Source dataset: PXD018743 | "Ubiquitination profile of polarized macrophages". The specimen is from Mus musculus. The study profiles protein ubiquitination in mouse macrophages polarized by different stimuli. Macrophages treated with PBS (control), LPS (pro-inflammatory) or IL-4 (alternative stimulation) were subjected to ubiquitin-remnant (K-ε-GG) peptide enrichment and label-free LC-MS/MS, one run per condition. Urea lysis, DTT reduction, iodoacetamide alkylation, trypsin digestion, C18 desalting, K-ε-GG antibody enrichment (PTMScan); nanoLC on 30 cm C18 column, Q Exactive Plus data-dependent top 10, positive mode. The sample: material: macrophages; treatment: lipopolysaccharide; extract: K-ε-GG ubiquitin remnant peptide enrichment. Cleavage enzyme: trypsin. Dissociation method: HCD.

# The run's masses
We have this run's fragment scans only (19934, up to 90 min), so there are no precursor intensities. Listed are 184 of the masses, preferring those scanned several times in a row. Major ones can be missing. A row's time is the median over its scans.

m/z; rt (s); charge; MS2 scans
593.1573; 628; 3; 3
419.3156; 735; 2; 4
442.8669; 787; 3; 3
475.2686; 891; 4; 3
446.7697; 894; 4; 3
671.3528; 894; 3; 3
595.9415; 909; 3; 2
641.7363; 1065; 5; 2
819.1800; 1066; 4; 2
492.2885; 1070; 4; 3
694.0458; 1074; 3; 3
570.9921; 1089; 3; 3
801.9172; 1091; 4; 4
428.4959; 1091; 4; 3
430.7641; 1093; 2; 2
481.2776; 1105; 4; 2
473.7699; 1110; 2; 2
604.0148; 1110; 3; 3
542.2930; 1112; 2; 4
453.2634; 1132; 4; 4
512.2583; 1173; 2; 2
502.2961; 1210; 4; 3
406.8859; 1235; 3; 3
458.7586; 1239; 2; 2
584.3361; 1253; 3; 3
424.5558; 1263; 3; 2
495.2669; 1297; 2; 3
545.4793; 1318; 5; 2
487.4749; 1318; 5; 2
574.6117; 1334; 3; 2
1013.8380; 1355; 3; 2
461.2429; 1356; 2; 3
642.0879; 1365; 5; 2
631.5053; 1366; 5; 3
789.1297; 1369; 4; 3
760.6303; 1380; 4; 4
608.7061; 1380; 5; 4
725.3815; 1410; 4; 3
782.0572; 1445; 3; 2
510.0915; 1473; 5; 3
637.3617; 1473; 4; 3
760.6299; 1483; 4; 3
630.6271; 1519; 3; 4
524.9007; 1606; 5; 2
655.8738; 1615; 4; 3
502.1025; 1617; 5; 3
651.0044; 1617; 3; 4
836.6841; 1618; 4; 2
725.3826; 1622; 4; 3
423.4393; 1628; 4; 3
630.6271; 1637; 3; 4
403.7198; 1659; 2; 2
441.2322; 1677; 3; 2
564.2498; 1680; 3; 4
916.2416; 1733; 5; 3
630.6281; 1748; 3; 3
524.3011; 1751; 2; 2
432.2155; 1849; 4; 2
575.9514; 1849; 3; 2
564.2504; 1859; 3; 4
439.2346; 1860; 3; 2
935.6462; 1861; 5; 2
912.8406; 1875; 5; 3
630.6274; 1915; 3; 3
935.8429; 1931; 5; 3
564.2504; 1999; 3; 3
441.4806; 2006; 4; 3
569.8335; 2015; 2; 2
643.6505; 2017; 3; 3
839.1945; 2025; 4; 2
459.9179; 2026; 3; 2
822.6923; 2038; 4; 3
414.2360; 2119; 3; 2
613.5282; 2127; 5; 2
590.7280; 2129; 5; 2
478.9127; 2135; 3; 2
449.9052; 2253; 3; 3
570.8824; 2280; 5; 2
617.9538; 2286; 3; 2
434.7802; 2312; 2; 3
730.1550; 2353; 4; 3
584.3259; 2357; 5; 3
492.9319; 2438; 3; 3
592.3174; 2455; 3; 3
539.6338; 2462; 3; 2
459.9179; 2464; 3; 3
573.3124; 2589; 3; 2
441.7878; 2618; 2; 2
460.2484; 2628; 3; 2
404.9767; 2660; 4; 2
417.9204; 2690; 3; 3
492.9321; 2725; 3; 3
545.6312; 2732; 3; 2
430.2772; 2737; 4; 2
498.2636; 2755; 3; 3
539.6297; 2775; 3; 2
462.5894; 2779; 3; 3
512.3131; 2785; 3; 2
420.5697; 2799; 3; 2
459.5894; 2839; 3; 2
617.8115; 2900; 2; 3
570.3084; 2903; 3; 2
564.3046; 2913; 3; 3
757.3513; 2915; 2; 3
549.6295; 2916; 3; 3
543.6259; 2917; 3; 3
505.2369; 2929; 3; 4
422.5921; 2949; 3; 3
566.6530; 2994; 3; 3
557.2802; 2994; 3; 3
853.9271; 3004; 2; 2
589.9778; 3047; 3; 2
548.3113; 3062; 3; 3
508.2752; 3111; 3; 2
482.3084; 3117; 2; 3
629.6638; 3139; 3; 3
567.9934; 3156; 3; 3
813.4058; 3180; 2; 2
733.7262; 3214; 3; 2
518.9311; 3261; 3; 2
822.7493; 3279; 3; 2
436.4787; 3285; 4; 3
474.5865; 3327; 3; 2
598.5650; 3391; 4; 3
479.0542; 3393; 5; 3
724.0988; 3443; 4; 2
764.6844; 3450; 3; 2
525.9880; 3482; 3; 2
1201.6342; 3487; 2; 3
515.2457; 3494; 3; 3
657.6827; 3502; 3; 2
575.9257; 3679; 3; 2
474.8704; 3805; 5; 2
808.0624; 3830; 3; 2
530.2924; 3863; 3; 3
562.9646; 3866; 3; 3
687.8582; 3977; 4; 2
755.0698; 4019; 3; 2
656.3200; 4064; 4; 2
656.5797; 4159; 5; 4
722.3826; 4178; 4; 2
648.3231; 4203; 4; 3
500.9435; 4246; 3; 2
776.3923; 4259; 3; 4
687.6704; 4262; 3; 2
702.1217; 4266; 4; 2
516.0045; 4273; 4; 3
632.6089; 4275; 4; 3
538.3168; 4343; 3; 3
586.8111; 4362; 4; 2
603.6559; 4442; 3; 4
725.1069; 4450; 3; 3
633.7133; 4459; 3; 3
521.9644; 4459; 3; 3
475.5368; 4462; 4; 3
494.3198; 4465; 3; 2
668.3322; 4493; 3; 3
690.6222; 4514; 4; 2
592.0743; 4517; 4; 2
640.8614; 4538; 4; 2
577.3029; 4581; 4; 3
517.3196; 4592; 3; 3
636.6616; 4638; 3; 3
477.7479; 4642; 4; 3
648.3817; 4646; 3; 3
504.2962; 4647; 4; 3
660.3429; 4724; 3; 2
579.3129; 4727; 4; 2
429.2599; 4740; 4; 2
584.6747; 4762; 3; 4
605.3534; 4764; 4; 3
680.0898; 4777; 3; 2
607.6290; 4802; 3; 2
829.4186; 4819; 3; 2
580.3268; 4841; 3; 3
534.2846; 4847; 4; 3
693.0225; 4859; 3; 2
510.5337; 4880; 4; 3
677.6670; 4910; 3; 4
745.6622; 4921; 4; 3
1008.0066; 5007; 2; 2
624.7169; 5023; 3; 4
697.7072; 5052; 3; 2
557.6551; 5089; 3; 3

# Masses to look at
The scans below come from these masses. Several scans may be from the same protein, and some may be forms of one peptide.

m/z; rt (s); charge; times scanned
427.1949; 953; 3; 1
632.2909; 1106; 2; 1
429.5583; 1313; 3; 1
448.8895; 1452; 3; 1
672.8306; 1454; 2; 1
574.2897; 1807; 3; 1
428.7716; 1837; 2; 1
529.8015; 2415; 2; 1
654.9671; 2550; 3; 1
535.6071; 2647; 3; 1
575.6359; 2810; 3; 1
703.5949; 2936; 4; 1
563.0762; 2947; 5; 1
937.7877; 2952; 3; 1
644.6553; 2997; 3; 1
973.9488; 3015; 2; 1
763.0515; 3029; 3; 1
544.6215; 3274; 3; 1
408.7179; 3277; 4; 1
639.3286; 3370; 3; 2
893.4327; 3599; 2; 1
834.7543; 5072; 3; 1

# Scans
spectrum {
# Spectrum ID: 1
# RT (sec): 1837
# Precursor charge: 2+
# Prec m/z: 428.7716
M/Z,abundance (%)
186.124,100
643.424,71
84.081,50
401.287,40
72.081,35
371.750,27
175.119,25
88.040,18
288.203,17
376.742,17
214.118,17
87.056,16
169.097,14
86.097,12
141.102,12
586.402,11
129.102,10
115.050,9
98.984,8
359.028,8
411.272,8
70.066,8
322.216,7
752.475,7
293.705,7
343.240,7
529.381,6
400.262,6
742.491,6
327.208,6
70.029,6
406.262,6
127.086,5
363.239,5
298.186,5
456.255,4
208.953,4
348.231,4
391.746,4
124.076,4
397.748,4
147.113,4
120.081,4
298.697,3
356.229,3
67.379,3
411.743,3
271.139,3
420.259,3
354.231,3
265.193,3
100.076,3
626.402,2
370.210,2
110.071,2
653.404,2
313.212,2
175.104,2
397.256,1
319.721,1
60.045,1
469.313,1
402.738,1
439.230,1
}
Best match: no reliable match

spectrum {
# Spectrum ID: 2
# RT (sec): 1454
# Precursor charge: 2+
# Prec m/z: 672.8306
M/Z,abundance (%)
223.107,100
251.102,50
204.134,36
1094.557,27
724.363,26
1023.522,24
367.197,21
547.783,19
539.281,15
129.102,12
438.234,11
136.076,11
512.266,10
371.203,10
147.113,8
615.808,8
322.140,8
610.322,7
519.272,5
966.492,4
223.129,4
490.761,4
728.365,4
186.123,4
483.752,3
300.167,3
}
Best match: SYAGK[GG]NATAYGK
How sure: 99%
Ions assigned:
* 223.107 = a2
* 251.102 = b2
* 204.134 = y2
* 1094.557 = y10
* 724.363 = y7
* 1023.522 = y9
* 367.197 = y3
* 547.783 = y10^2
* 539.281 = y5
* 129.102 = y1-H2O
* 438.234 = y4
* 136.076 = immonium Y
* 512.266 = y9^2
* 371.203 = int AGK[GG]
* 147.113 = y1
* 322.140 = b3
* 610.322 = y6
* 966.492 = y8
* 186.123 = y2-H2O
* 483.752 = y8^2
* 300.167 = int GK[GG]

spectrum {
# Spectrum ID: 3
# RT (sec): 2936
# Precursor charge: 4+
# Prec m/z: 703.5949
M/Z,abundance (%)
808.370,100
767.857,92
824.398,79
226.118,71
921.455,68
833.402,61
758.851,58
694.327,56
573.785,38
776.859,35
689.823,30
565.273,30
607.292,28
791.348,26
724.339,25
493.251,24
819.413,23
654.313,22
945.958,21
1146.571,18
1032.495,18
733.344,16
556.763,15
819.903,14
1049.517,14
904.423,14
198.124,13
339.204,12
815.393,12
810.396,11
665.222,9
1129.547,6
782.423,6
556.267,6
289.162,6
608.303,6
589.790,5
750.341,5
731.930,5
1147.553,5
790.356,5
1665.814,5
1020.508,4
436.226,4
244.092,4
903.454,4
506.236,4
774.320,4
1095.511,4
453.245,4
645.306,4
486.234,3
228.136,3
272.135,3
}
Best match: NEK[GG]HLFHGTEASSLPQLNSNGFNR
How sure: 99%
Ions assigned:
* 808.370 = y7
* 767.857 = b13-H2O^2
* 824.398 = b14-H2O^2
* 226.118 = int PQ
* 921.455 = y8
* 833.402 = b14^2
* 694.327 = y6
* 573.785 = y10^2
* 776.859 = b13^2
* 689.823 = b11^2
* 565.273 = y10-NH3^2
* 607.292 = y5
* 791.348 = y7-NH3
* 724.339 = b12-H2O^2
* 493.251 = y4
* 654.313 = b10^2
* 945.958 = b16^2
* 1146.571 = y10
* 1032.495 = y9-NH3
* 733.344 = b12^2
* 1049.517 = y9
* 904.423 = y8-NH3
* 198.124 = int PQ-CO
* 339.204 = int LPQ
* 1129.547 = y10-NH3
* 289.162 = y2
* 589.790 = b9^2
* 790.356 = y7-H2O
* 1665.814 = b14
* 1020.508 = b7
* 436.226 = y3
* 244.092 = b2
* 903.454 = y8-H2O
* 453.245 = int PQLN
* 645.306 = b10-H2O^2
* 486.234 = b3
* 228.136 = int LN
* 272.135 = y2-NH3

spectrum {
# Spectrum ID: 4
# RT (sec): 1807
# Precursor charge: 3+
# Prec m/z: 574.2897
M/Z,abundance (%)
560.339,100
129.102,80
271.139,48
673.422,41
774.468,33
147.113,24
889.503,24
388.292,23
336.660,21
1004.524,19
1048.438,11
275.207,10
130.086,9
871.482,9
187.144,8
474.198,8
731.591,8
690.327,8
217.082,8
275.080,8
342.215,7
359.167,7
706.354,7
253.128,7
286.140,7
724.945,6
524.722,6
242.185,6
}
Best match: VK[GG]C[Carbamidomethyl]NTDDTIGDLKK
How sure: 99%
Ions assigned:
* 560.339 = y5
* 129.102 = y1-H2O
* 673.422 = y6
* 774.468 = y7
* 147.113 = y1
* 889.503 = y8
* 388.292 = y3
* 1004.524 = y9
* 1048.438 = b8
* 275.207 = y2
* 130.086 = y1-NH3
* 871.482 = y8-H2O
* 474.198 = b7^2
* 690.327 = y12^2
* 217.082 = int TD
* 275.080 = int C[Carbamidomethyl]N
* 342.215 = b2
* 359.167 = b5^2
* 286.140 = int IGD
* 524.722 = b8^2
* 242.185 = int LK

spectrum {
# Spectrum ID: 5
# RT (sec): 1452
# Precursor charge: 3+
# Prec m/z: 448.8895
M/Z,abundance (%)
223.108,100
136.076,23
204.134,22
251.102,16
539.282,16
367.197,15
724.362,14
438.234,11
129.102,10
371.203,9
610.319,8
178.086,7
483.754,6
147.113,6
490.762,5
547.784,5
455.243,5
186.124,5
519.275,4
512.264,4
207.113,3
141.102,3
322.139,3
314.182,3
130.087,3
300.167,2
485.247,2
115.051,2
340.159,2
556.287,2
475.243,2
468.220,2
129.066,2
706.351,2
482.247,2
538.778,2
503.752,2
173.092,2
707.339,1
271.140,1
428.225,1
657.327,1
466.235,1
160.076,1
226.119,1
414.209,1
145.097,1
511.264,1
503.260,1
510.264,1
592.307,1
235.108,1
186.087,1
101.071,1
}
The same neutral mass as scan 2, in a different charge state and at about the same time. Recurring here: scan 2's y3, y4, y5, y6, y7, y8^2, y9^2 and y10^2.
Best match: SYAGK[GG]NATAYGK
How sure: 99%
Ions assigned:
* 223.108 = a2
* 136.076 = immonium Y
* 204.134 = y2
* 251.102 = b2
* 539.282 = y5
* 367.197 = y3
* 724.362 = y7
* 438.234 = y4
* 129.102 = y1-H2O
* 371.203 = int AGK[GG]
* 610.319 = y6
* 483.754 = y8^2
* 147.113 = y1
* 547.784 = y10^2
* 186.124 = y2-H2O
* 512.264 = y9^2
* 207.113 = int YA-CO
* 322.139 = b3
* 130.087 = y1-NH3
* 300.167 = int GK[GG]
* 485.247 = int AGK[GG]N
* 475.243 = y8-NH3^2
* 129.066 = int AG
* 706.351 = y7-H2O
* 538.778 = y10-H2O^2
* 503.752 = y9-NH3^2
* 173.092 = int AT
* 707.339 = y7-NH3
* 428.225 = int K[GG]NA
* 414.209 = int GK[GG]N
* 145.097 = int AT-CO
* 503.260 = y9-H2O^2
* 592.307 = y6-H2O
* 235.108 = int YA
* 186.087 = int NA
* 101.071 = int AG-CO

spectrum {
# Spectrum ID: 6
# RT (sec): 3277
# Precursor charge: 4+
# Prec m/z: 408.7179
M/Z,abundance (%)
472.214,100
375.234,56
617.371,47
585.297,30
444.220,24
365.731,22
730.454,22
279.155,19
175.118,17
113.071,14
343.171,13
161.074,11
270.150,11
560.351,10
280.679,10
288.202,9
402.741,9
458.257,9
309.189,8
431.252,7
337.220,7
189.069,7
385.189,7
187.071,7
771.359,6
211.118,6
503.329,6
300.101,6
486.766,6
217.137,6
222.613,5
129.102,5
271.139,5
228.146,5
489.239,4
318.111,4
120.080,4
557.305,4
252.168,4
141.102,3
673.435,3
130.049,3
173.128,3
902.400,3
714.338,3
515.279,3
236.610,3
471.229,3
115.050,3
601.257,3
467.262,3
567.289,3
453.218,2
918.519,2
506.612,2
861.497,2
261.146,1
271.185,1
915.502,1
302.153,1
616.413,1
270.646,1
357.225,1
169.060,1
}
Best match: ARDEIEGMIK[GG]SIR
How sure: 99%
Ions assigned:
* 472.214 = b4
* 375.234 = y3
* 617.371 = y4
* 585.297 = b5
* 444.220 = a4
* 365.731 = y5^2
* 730.454 = y5
* 175.118 = y1
* 343.171 = b3
* 161.074 = int GM-CO
* 288.202 = y2
* 309.189 = y4^2
* 431.252 = y6^2
* 189.069 = int GM
* 187.071 = int EG
* 771.359 = b7
* 211.118 = b2-NH3
* 300.101 = int EGM-H2O
* 228.146 = b2
* 318.111 = int EGM
* 557.305 = a5
* 902.400 = b8
* 714.338 = b6
* 515.279 = y8-H2O^2
* 236.610 = b4^2
* 567.289 = b5-H2O
* 918.519 = y7
* 861.497 = y6
* 302.153 = int GMI
* 357.225 = y3-H2O
* 169.060 = int EG-H2O

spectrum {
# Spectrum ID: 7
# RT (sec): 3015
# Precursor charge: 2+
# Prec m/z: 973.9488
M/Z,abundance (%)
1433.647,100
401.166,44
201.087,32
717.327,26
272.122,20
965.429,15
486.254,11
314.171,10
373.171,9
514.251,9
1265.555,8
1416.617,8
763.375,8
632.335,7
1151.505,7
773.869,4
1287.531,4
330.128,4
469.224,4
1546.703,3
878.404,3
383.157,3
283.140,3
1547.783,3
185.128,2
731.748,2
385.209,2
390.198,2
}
Best match: AEAEIPANWSDMK[GG]QDK
How sure: 99%
Ions assigned:
* 1433.647 = y11
* 401.166 = b4
* 201.087 = b2
* 717.327 = y11^2
* 272.122 = b3
* 965.429 = y7
* 486.254 = a5
* 314.171 = int AEI
* 373.171 = y3-NH3
* 514.251 = b5
* 1265.555 = y9
* 1416.617 = y11-NH3
* 763.375 = y5
* 632.335 = y4
* 1151.505 = y8
* 773.869 = y12^2
* 330.128 = int EAE
* 878.404 = y6
* 383.157 = b4-H2O
* 283.140 = int PAN
* 390.198 = y3

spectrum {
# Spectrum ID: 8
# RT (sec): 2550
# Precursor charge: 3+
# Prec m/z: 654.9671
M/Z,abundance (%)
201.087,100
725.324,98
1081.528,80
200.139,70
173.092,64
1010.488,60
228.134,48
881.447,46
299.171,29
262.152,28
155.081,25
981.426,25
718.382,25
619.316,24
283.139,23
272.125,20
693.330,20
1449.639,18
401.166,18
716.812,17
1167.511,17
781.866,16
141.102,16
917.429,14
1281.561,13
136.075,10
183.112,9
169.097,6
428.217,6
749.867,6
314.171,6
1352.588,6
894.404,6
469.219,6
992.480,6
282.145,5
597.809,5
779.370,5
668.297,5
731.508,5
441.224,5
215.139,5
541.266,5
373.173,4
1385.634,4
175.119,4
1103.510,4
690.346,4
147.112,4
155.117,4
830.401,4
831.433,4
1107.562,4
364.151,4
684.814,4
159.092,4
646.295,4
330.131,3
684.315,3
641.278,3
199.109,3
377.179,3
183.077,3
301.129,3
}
Against scan 7, the neutral mass is about 16.00 Da heavier. Recurring here: that scan's b2, b3 and b4. Shifted by that mass: that scan's y5 to 779.370, y6 to 894.404, y7 to 981.426, y8 to 1167.511, y9 to 1281.561.
Best match: AEAEIPANWSDM[Oxidation]K[GG]QDK
How sure: 95%
Ions assigned:
* 201.087 = b2
* 725.324 = y11^2
* 173.092 = a2
* 981.426 = y7
* 283.139 = int PAN
* 272.125 = b3
* 693.330 = y11-CH4SO^2
* 1449.639 = y11
* 401.166 = b4
* 716.812 = y11-NH3^2
* 1167.511 = y8
* 781.866 = y12^2
* 141.102 = int PA-CO
* 917.429 = y7-CH4SO
* 1281.561 = y9
* 169.097 = int PA
* 749.867 = y12-CH4SO^2
* 314.171 = int AEI
* 1352.588 = y10
* 894.404 = y6
* 469.219 = int PANW
* 779.370 = y5
* 373.173 = y3-NH3
* 1385.634 = y11-CH4SO
* 1103.510 = y8-CH4SO
* 147.112 = y1
* 830.401 = y6-CH4SO
* 159.092 = immonium W
* 330.131 = int EAE
* 641.278 = y9^2
* 183.077 = b2-H2O
* 301.129 = int NW

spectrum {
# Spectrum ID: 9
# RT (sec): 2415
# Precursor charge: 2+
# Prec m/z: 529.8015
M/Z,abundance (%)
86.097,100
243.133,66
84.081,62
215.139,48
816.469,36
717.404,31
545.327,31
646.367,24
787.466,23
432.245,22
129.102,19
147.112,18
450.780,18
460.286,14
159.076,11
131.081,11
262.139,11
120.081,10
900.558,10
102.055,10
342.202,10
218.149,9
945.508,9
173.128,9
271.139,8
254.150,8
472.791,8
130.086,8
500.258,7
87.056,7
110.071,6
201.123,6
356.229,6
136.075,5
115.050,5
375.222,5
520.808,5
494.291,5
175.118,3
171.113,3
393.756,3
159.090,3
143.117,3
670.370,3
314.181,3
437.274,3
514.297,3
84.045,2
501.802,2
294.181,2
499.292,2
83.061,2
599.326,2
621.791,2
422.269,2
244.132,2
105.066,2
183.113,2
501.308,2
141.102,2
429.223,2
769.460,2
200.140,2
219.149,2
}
Best match: LEVAWK[GG]AK
How sure: 99%
Ions assigned:
* 86.097 = immonium L/I
* 243.133 = b2
* 84.081 = immonium K-NH3
* 215.139 = a2
* 816.469 = y6
* 717.404 = y5
* 646.367 = y4
* 129.102 = y1-H2O
* 147.112 = y1
* 460.286 = y3
* 102.055 = immonium E
* 342.202 = b3
* 218.149 = y2
* 945.508 = y7
* 130.086 = y1-NH3
* 500.258 = int AWK[GG]
* 201.123 = y2-NH3
* 171.113 = int VA
* 159.090 = immonium W
* 143.117 = int VA-CO
* 314.181 = int K[GG]A
* 84.045 = immonium E-H2O
* 599.326 = b5
* 429.223 = int WK[GG]
* 200.140 = y2-H2O

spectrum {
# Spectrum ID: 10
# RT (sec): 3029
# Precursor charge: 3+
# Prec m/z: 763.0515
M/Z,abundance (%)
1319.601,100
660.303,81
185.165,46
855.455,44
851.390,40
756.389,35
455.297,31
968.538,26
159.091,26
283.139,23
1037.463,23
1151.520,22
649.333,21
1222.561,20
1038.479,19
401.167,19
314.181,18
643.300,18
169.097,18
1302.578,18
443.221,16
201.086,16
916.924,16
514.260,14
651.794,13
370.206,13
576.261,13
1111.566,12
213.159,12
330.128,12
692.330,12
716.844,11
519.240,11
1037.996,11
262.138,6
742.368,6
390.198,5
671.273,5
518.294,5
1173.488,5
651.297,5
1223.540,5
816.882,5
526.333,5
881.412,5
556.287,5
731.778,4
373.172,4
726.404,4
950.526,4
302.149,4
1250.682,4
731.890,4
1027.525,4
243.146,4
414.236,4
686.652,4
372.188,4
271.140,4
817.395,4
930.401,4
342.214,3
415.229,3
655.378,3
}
Best match: LVK[GG]AEAEIPANWSDMKQDK
How sure: 99%
Ions assigned:
* 1319.601 = y11
* 660.303 = y11^2
* 185.165 = a2
* 855.455 = b7
* 851.390 = y7
* 455.297 = b3
* 968.538 = b8
* 159.091 = immonium W
* 283.139 = int PAN
* 1037.463 = y8
* 1151.520 = y9
* 649.333 = y5
* 1222.561 = y10
* 401.167 = int AEAE
* 314.181 = int K[GG]A
* 169.097 = int PA
* 1302.578 = y11-NH3
* 443.221 = int K[GG]AE
* 201.086 = int AE
* 916.924 = y16^2
* 514.260 = int K[GG]AEA
* 651.794 = y11-NH3^2
* 576.261 = y9^2
* 213.159 = b2
* 330.128 = int EAE
* 692.330 = y17^3
* 716.844 = y12^2
* 519.240 = y8^2
* 1037.996 = y17^2
* 262.138 = y2
* 390.198 = y3
* 671.273 = int PANWSD
* 518.294 = y4
* 651.297 = y11-H2O^2
* 816.882 = y14^2
* 526.333 = b4
* 881.412 = y15^2
* 373.172 = y3-NH3
* 726.404 = b6
* 950.526 = b8-H2O
* 1250.682 = b11
* 372.188 = y3-H2O
* 342.214 = int VK[GG]
* 655.378 = b5

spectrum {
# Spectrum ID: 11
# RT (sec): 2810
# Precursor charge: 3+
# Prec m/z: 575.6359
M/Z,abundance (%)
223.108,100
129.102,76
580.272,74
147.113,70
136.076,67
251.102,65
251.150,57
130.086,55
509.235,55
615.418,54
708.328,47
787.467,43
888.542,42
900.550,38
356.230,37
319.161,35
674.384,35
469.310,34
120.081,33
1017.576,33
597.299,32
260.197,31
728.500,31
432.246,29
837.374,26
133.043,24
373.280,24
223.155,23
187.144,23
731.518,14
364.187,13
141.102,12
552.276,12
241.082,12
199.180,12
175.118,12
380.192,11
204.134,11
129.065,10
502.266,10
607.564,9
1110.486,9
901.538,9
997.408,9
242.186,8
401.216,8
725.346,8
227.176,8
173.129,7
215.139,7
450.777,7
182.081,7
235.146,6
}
Best match: HLEEAQEC[Carbamidomethyl]LK[GG]LLK
How sure: 99%
Ions assigned:
* 129.102 = y1-H2O
* 580.272 = b5
* 147.113 = y1
* 251.150 = b2
* 130.086 = y1-NH3
* 509.235 = b4
* 615.418 = y4
* 708.328 = b6
* 356.230 = int LK[GG]
* 469.310 = int LK[GG]L
* 1017.576 = y7
* 260.197 = y2
* 728.500 = y5
* 837.374 = b7
* 133.043 = immonium C(cam)
* 373.280 = y3
* 223.155 = a2
* 187.144 = y3^2
* 552.276 = a5
* 199.180 = int LL-CO
* 380.192 = b3
* 1110.486 = b9
* 997.408 = b8
* 242.186 = y2-H2O
* 227.176 = int LL

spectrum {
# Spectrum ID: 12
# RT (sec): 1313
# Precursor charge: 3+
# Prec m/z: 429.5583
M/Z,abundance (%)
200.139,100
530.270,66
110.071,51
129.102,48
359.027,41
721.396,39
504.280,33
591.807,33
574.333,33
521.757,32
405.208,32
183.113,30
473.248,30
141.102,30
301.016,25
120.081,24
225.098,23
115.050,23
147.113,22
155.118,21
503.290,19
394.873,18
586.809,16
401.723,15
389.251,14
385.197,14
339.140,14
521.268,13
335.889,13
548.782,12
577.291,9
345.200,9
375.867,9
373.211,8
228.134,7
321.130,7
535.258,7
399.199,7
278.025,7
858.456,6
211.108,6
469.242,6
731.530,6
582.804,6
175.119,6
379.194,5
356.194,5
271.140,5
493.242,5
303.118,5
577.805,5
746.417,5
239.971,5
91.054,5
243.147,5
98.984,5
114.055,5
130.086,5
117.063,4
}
Best match: NINSHFANK[GG]K
How sure: 99%
Ions assigned:
* 200.139 = a2
* 530.270 = y8^2
* 110.071 = immonium H
* 129.102 = y1-H2O
* 721.396 = y5
* 574.333 = y4
* 521.757 = y8-NH3^2
* 473.248 = y7^2
* 120.081 = immonium F
* 225.098 = int SH
* 147.113 = y1
* 503.290 = y3
* 586.809 = y9^2
* 389.251 = y2
* 339.140 = int NSH
* 521.268 = y8-H2O^2
* 228.134 = b2
* 321.130 = int NSH-H2O
* 858.456 = y6
* 211.108 = b2-NH3
* 577.805 = y9-H2O^2
* 130.086 = y1-NH3

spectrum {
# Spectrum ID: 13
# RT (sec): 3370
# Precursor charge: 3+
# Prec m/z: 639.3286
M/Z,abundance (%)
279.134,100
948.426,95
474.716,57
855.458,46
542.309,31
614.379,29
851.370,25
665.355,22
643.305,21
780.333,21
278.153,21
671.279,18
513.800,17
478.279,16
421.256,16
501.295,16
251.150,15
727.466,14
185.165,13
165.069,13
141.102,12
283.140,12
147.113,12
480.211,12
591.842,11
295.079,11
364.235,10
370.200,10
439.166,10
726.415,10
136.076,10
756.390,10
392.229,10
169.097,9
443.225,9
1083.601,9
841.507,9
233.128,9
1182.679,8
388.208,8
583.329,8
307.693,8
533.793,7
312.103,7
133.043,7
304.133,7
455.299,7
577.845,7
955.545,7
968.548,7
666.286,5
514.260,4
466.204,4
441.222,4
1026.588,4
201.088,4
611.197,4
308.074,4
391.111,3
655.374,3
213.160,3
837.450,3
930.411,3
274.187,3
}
Relative to scan 10, this peptide measures about 371.17 Da lighter. Shared peaks include scan 10's b2, b3, b5, b6, b7 and b8. Shifted by that mass, divided by the ion's charge: that scan's y7 to 480.211 (y4 here), y8 to 666.286 (y5 here), y11 to 948.426 (y8 here), y11^2 to 474.716 (y8^2 here).
Best match: LVK[GG]AEAEIPANWSDMK
How sure: 90%
Ions assigned:
* 948.426 = y8
* 474.716 = y8^2
* 855.458 = b7
* 851.370 = y7
* 780.333 = y6
* 278.153 = y2
* 671.279 = int PANWSD
* 185.165 = a2
* 283.140 = int PAN
* 147.113 = y1
* 480.211 = y4
* 726.415 = b6
* 443.225 = int K[GG]AE
* 455.299 = b3
* 968.548 = b8
* 666.286 = y5
* 514.260 = int K[GG]AEA
* 466.204 = y8-NH3^2
* 655.374 = b5
* 213.160 = b2
* 837.450 = b7-H2O
* 930.411 = y8-H2O

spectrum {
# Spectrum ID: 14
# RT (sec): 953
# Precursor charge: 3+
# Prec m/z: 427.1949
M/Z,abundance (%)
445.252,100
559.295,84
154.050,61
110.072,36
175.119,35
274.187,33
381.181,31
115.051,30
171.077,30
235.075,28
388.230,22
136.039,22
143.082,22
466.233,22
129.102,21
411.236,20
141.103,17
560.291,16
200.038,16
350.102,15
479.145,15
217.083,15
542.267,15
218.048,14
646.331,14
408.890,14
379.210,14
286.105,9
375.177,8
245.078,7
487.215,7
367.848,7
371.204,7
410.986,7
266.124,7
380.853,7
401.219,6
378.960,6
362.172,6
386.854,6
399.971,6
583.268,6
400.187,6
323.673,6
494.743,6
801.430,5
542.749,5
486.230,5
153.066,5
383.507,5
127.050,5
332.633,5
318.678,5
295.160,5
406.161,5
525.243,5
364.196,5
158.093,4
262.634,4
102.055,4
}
Best match: SM[Oxidation]DEK[GG]NGNVR
How sure: 99%
Ions assigned:
* 445.252 = y4
* 559.295 = y5
* 175.119 = y1
* 274.187 = y2
* 171.077 = b2-CH4SO
* 235.075 = b2
* 388.230 = y3
* 350.102 = b3
* 479.145 = b4
* 542.267 = y5-NH3
* 286.105 = b3-CH4SO
* 487.215 = int DEK[GG]
* 371.204 = y3-NH3
* 401.219 = y6^2
* 801.430 = y6
* 486.230 = int EK[GG]N
* 158.093 = y1-NH3
* 102.055 = immonium E

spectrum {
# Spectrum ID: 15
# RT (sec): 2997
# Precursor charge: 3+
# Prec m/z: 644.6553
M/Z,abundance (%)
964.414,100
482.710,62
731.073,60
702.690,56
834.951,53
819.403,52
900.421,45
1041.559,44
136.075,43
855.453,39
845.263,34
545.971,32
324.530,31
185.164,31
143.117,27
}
Compared with scan 13, the neutral mass is about 15.98 Da heavier. Recurring here: that scan's b7. Moved by the same mass, divided by the ion's charge: scan 13's y8 to 964.414, y8^2 to 482.710.
Best match: LVK[GG]AEAEIPANWSDM[Oxidation]K
How sure: 60%
Could also be: anything else [40%]
Ions assigned:
* 964.414 = y8
* 482.710 = y8^2
* 900.421 = y8-CH4SO
* 855.453 = b7
* 185.164 = a2

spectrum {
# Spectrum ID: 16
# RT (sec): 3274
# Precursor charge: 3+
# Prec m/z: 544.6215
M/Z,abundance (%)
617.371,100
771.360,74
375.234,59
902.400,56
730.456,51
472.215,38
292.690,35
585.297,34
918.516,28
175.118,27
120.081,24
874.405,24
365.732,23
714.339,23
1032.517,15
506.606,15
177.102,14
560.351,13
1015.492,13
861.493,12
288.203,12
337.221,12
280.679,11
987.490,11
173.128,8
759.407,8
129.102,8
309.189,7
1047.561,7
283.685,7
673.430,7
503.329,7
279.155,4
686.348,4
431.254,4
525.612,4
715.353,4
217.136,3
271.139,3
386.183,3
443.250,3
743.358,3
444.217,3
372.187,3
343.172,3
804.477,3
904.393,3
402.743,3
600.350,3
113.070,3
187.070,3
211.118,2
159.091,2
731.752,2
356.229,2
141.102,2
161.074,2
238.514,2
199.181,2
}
Same neutral mass as scan 6, in a different charge state and at about the same time. The peaks in common include that scan's y3, y4, y4^2, y5, y5^2, y6, y6^2 and y7.
Best match: ARDEIEGMIK[GG]SIR
How sure: 99%
Ions assigned:
* 617.371 = y4
* 771.360 = b7
* 375.234 = y3
* 902.400 = b8
* 730.456 = y5
* 472.215 = b4
* 585.297 = b5
* 918.516 = y7
* 175.118 = y1
* 874.405 = a8
* 365.732 = y5^2
* 714.339 = b6
* 1015.492 = b9
* 861.493 = y6
* 288.203 = y2
* 987.490 = a9
* 309.189 = y4^2
* 1047.561 = y8
* 686.348 = a6
* 431.254 = y6^2
* 386.183 = b7^2
* 444.217 = a4
* 343.172 = b3
* 600.350 = y4-NH3
* 187.070 = int EG
* 211.118 = b2-NH3
* 356.229 = int IK[GG]

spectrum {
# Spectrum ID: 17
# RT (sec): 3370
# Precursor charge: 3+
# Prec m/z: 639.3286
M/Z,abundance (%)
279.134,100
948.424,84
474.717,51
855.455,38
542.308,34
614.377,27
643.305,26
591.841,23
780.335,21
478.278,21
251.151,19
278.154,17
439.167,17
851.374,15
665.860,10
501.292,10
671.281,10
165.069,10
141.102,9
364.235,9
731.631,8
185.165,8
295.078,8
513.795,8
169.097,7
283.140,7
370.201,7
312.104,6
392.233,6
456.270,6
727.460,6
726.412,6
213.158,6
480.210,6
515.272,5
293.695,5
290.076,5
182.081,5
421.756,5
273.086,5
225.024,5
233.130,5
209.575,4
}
The same precursor as scan 13 and at about the same time. The peaks in common include scan 13's b6, b7, y2, y4, y6, y7, y8 and y8^2.
Best match: LVK[GG]AEAEIPANWSDMK
How sure: 90%
Ions assigned:
* 948.424 = y8
* 474.717 = y8^2
* 855.455 = b7
* 780.335 = y6
* 278.154 = y2
* 851.374 = y7
* 671.281 = int PANWSD
* 185.165 = a2
* 283.140 = int PAN
* 726.412 = b6
* 213.158 = b2
* 480.210 = y4

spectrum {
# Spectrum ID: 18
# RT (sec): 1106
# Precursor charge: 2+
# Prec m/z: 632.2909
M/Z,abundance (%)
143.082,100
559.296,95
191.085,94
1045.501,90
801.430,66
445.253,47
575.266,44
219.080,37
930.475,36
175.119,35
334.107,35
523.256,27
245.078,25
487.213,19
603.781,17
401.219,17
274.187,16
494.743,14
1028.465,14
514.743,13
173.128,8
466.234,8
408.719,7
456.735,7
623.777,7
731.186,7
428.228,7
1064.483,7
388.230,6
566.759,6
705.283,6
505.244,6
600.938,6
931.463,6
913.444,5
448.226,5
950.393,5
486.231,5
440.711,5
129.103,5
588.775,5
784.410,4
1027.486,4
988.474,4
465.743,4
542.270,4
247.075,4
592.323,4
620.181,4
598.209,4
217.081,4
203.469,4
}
Against scan 14, this peptide measures about 16.00 Da lighter. Shared peaks include scan 14's y1, y2, y3, y4, y5, y6 and y6^2. Moved by the same mass: scan 14's b2 to 219.080, b3 to 334.107.
Best match: SMDEK[GG]NGNVR
How sure: 99%
Ions assigned:
* 559.296 = y5
* 191.085 = a2
* 1045.501 = y8
* 801.430 = y6
* 445.253 = y4
* 219.080 = b2
* 930.475 = y7
* 175.119 = y1
* 334.107 = b3
* 523.256 = y8^2
* 245.078 = int DE
* 487.213 = int DEK[GG]
* 401.219 = y6^2
* 274.187 = y2
* 514.743 = y8-NH3^2
* 456.735 = y7-H2O^2
* 623.777 = p-NH3^2
* 428.228 = y4-NH3
* 388.230 = y3
* 705.283 = b5
* 913.444 = y7-NH3
* 486.231 = int EK[GG]N
* 588.775 = y9^2
* 784.410 = y6-NH3
* 1027.486 = y8-H2O
* 465.743 = y7^2
* 542.270 = y5-NH3
* 247.075 = int MD
* 217.081 = int DE-CO

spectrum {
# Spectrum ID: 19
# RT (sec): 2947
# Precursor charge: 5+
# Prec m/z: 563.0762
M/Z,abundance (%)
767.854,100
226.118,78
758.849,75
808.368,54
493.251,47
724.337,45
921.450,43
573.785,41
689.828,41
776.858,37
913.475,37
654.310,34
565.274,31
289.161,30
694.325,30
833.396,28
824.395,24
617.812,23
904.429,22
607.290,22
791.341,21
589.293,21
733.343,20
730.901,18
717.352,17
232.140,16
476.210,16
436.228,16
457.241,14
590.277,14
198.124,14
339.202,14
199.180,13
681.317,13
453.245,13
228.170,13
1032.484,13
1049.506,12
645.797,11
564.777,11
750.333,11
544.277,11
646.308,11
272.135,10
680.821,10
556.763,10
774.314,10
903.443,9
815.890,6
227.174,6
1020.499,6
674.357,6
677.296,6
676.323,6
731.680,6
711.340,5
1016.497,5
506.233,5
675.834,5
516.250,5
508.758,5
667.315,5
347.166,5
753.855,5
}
The same neutral mass as scan 3, in a different charge state and at about the same time. The peaks in common include scan 3's y3, y4, y5, y6, y7, y8, y9 and y10^2.
Best match: NEK[GG]HLFHGTEASSLPQLNSNGFNR
How sure: 99%
Ions assigned:
* 767.854 = b13-H2O^2
* 226.118 = int PQ
* 808.368 = y7
* 493.251 = y4
* 724.337 = b12-H2O^2
* 921.450 = y8
* 573.785 = y10^2
* 689.828 = b11^2
* 776.858 = b13^2
* 654.310 = b10^2
* 565.274 = y10-NH3^2
* 289.161 = y2
* 694.325 = y6
* 833.396 = b14^2
* 824.395 = b14-H2O^2
* 904.429 = y8-NH3
* 607.290 = y5
* 791.341 = y7-NH3
* 733.343 = b12^2
* 717.352 = y13^2
* 436.228 = y3
* 198.124 = int PQ-CO
* 339.202 = int LPQ
* 681.317 = b11-NH3^2
* 453.245 = int PQLN
* 1032.484 = y9-NH3
* 1049.506 = y9
* 645.797 = b10-NH3^2
* 564.777 = y10-H2O^2
* 272.135 = y2-NH3
* 680.821 = b11-H2O^2
* 903.443 = y8-H2O
* 1020.499 = b7
* 677.296 = y6-NH3
* 516.250 = y9-H2O^2

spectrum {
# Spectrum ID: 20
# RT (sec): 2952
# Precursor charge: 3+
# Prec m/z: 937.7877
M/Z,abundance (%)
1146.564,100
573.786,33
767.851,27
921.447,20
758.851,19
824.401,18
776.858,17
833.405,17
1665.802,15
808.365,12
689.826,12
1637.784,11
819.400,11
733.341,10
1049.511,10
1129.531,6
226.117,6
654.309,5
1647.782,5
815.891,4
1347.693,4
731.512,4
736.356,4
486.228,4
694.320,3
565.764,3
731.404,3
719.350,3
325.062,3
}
Same neutral mass as scan 19, in a different charge state and at about the same time. Recurring here: that scan's b12^2, b13^2, b14^2, y6, y7, y8, y9 and y10^2.
Best match: NEK[GG]HLFHGTEASSLPQLNSNGFNR
How sure: 90%
Ions assigned:
* 1146.564 = y10
* 573.786 = y10^2
* 767.851 = b13-H2O^2
* 921.447 = y8
* 824.401 = b14-H2O^2
* 776.858 = b13^2
* 833.405 = b14^2
* 1665.802 = b14
* 808.365 = y7
* 689.826 = b11^2
* 733.341 = b12^2
* 1049.511 = y9
* 1129.531 = y10-NH3
* 226.117 = int PQ
* 654.309 = b10^2
* 1647.782 = b14-H2O
* 486.228 = b3
* 694.320 = y6
* 719.350 = b5-NH3

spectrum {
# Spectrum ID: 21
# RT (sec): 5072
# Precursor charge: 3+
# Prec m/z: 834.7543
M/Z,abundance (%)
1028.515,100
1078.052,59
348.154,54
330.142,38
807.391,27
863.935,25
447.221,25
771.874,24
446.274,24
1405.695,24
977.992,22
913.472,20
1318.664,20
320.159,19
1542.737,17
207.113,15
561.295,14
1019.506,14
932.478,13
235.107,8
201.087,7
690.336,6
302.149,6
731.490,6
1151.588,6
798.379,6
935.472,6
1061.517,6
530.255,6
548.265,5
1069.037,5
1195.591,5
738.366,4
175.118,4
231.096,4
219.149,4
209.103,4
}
Best match: [Acetyl]-ASFVTEVLAHSGSLEK[GG]EDLGTR
How sure: 99%
Ions assigned:
* 1028.515 = y18^2
* 1078.052 = y19^2
* 348.154 = b3
* 330.142 = b3-H2O
* 807.391 = y14^2
* 863.935 = y15^2
* 447.221 = b4
* 771.874 = y13^2
* 446.274 = y4
* 1405.695 = y12
* 977.992 = y17^2
* 913.472 = y16^2
* 1318.664 = y11
* 320.159 = a3
* 1542.737 = y13
* 207.113 = int SF-CO
* 561.295 = y5
* 1019.506 = y18-H2O^2
* 932.478 = y7
* 235.107 = int SF
* 201.087 = b2
* 690.336 = y6
* 1151.588 = y20^2
* 798.379 = y14-H2O^2
* 1061.517 = y8
* 530.255 = b5-H2O
* 548.265 = b5
* 1069.037 = y19-H2O^2
* 175.118 = y1
* 231.096 = int TE
* 209.103 = int AH

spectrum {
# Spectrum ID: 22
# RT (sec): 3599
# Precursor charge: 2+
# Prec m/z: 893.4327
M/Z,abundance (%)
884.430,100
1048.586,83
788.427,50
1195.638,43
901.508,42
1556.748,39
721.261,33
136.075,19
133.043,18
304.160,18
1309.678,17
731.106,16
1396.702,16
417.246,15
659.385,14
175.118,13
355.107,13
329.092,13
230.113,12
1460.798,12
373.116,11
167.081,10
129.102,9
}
Best match: QTC[Carbamidomethyl]SNFFIEK[GG]IER
How sure: 99%
Ions assigned:
* 884.430 = p-H2O^2
* 1048.586 = y7
* 788.427 = y5
* 1195.638 = y8
* 901.508 = y6
* 1556.748 = y11
* 721.261 = b6-NH3
* 133.043 = immonium C(cam)
* 304.160 = y2
* 1309.678 = y9
* 1396.702 = y10
* 417.246 = y3
* 659.385 = y4
* 175.118 = y1
* 230.113 = b2
* 373.116 = b3-NH3

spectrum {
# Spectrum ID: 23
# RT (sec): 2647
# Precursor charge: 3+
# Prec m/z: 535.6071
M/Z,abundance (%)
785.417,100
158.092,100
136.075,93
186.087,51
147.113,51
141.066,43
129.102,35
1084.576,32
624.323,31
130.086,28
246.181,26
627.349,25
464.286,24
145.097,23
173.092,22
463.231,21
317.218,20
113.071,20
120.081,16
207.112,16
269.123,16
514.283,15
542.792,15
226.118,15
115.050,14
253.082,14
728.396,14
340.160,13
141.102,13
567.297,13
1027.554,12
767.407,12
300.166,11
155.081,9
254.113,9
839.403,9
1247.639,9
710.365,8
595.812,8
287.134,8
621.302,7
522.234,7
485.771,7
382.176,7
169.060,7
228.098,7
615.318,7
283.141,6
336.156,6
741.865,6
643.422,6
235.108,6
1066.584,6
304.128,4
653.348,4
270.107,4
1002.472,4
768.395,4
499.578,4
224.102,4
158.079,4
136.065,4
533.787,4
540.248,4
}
Best match: NATAYGK[GG]GTYFAVK
How sure: 99%
Ions assigned:
* 785.417 = y7
* 158.092 = a2
* 136.075 = immonium Y
* 186.087 = b2
* 147.113 = y1
* 129.102 = y1-H2O
* 1084.576 = y9
* 624.323 = y10^2
* 130.086 = y1-NH3
* 246.181 = y2
* 627.349 = y5
* 464.286 = y4
* 145.097 = int AT-CO
* 173.092 = int AT
* 463.231 = int YGK[GG]
* 317.218 = y3
* 120.081 = immonium F
* 207.112 = int AY-CO
* 269.123 = b3-H2O
* 514.283 = y8^2
* 542.792 = y9^2
* 728.396 = y6
* 340.160 = b4-H2O
* 1027.554 = y8
* 767.407 = y7-H2O
* 300.166 = int GK[GG]
* 155.081 = int AT-H2O
* 1247.639 = y10
* 710.365 = y12^2
* 287.134 = b3
* 382.176 = int YFA
* 169.060 = b2-NH3
* 615.318 = y10-H2O^2
* 336.156 = int TAY
* 235.108 = int AY
* 270.107 = b3-NH3
* 768.395 = y7-NH3
* 533.787 = y9-H2O^2

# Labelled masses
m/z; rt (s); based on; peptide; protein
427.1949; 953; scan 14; SM[Oxidation]DEK[GG]NGNVR; Parp14
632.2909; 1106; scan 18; SMDEK[GG]NGNVR; Parp14
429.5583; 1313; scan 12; NINSHFANK[GG]K; Zw10
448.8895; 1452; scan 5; SYAGK[GG]NATAYGK; Parp14
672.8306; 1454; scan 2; SYAGK[GG]NATAYGK; Parp14
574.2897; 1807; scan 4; VK[GG]C[Carbamidomethyl]NTDDTIGDLKK; Ubl5
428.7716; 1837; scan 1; unassigned; -
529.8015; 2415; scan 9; LEVAWK[GG]AK; Parp14
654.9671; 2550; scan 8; AEAEIPANWSDM[Oxidation]K[GG]QDK; Parp14
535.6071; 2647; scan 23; NATAYGK[GG]GTYFAVK; Parp14
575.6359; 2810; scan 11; HLEEAQEC[Carbamidomethyl]LK[GG]LLK; Zw10
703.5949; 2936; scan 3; NEK[GG]HLFHGTEASSLPQLNSNGFNR; Parp14
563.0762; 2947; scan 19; NEK[GG]HLFHGTEASSLPQLNSNGFNR; Parp14
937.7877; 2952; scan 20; NEK[GG]HLFHGTEASSLPQLNSNGFNR; Parp14
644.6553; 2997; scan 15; LVK[GG]AEAEIPANWSDM[Oxidation]K (uncertain); Parp14, if the peptide is right
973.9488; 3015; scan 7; AEAEIPANWSDMK[GG]QDK; Parp14
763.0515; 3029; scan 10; LVK[GG]AEAEIPANWSDMKQDK; Parp14
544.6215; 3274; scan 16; ARDEIEGMIK[GG]SIR; Parp14
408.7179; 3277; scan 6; ARDEIEGMIK[GG]SIR; Parp14
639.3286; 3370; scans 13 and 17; LVK[GG]AEAEIPANWSDMK; Parp14
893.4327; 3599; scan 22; QTC[Carbamidomethyl]SNFFIEK[GG]IER; Parp14
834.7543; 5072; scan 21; [Acetyl]-ASFVTEVLAHSGSLEK[GG]EDLGTR; Zw10

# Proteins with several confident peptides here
- Scans 2, 3, 5, 6, 7, 8, 9, 10, 13, 14, 16, 17, 18, 19, 20, 22 and 23: 10 peptides of Protein mono-ADP-ribosyltransferase PARP14 (Parp14, Q2EMV9). These scans cover residues 1523-1535, 1572-1579, 1614-1632, 1654-1666 and 1682-1734 of its 1817 residues. Scan 15 may belong here too.
- Scans 11, 12 and 21: 3 peptides of Centromere/kinetochore protein zw10 homolog (Zw10, O54692). These scans cover residues 2-23, 137-149 and 394-403 of its 779 residues.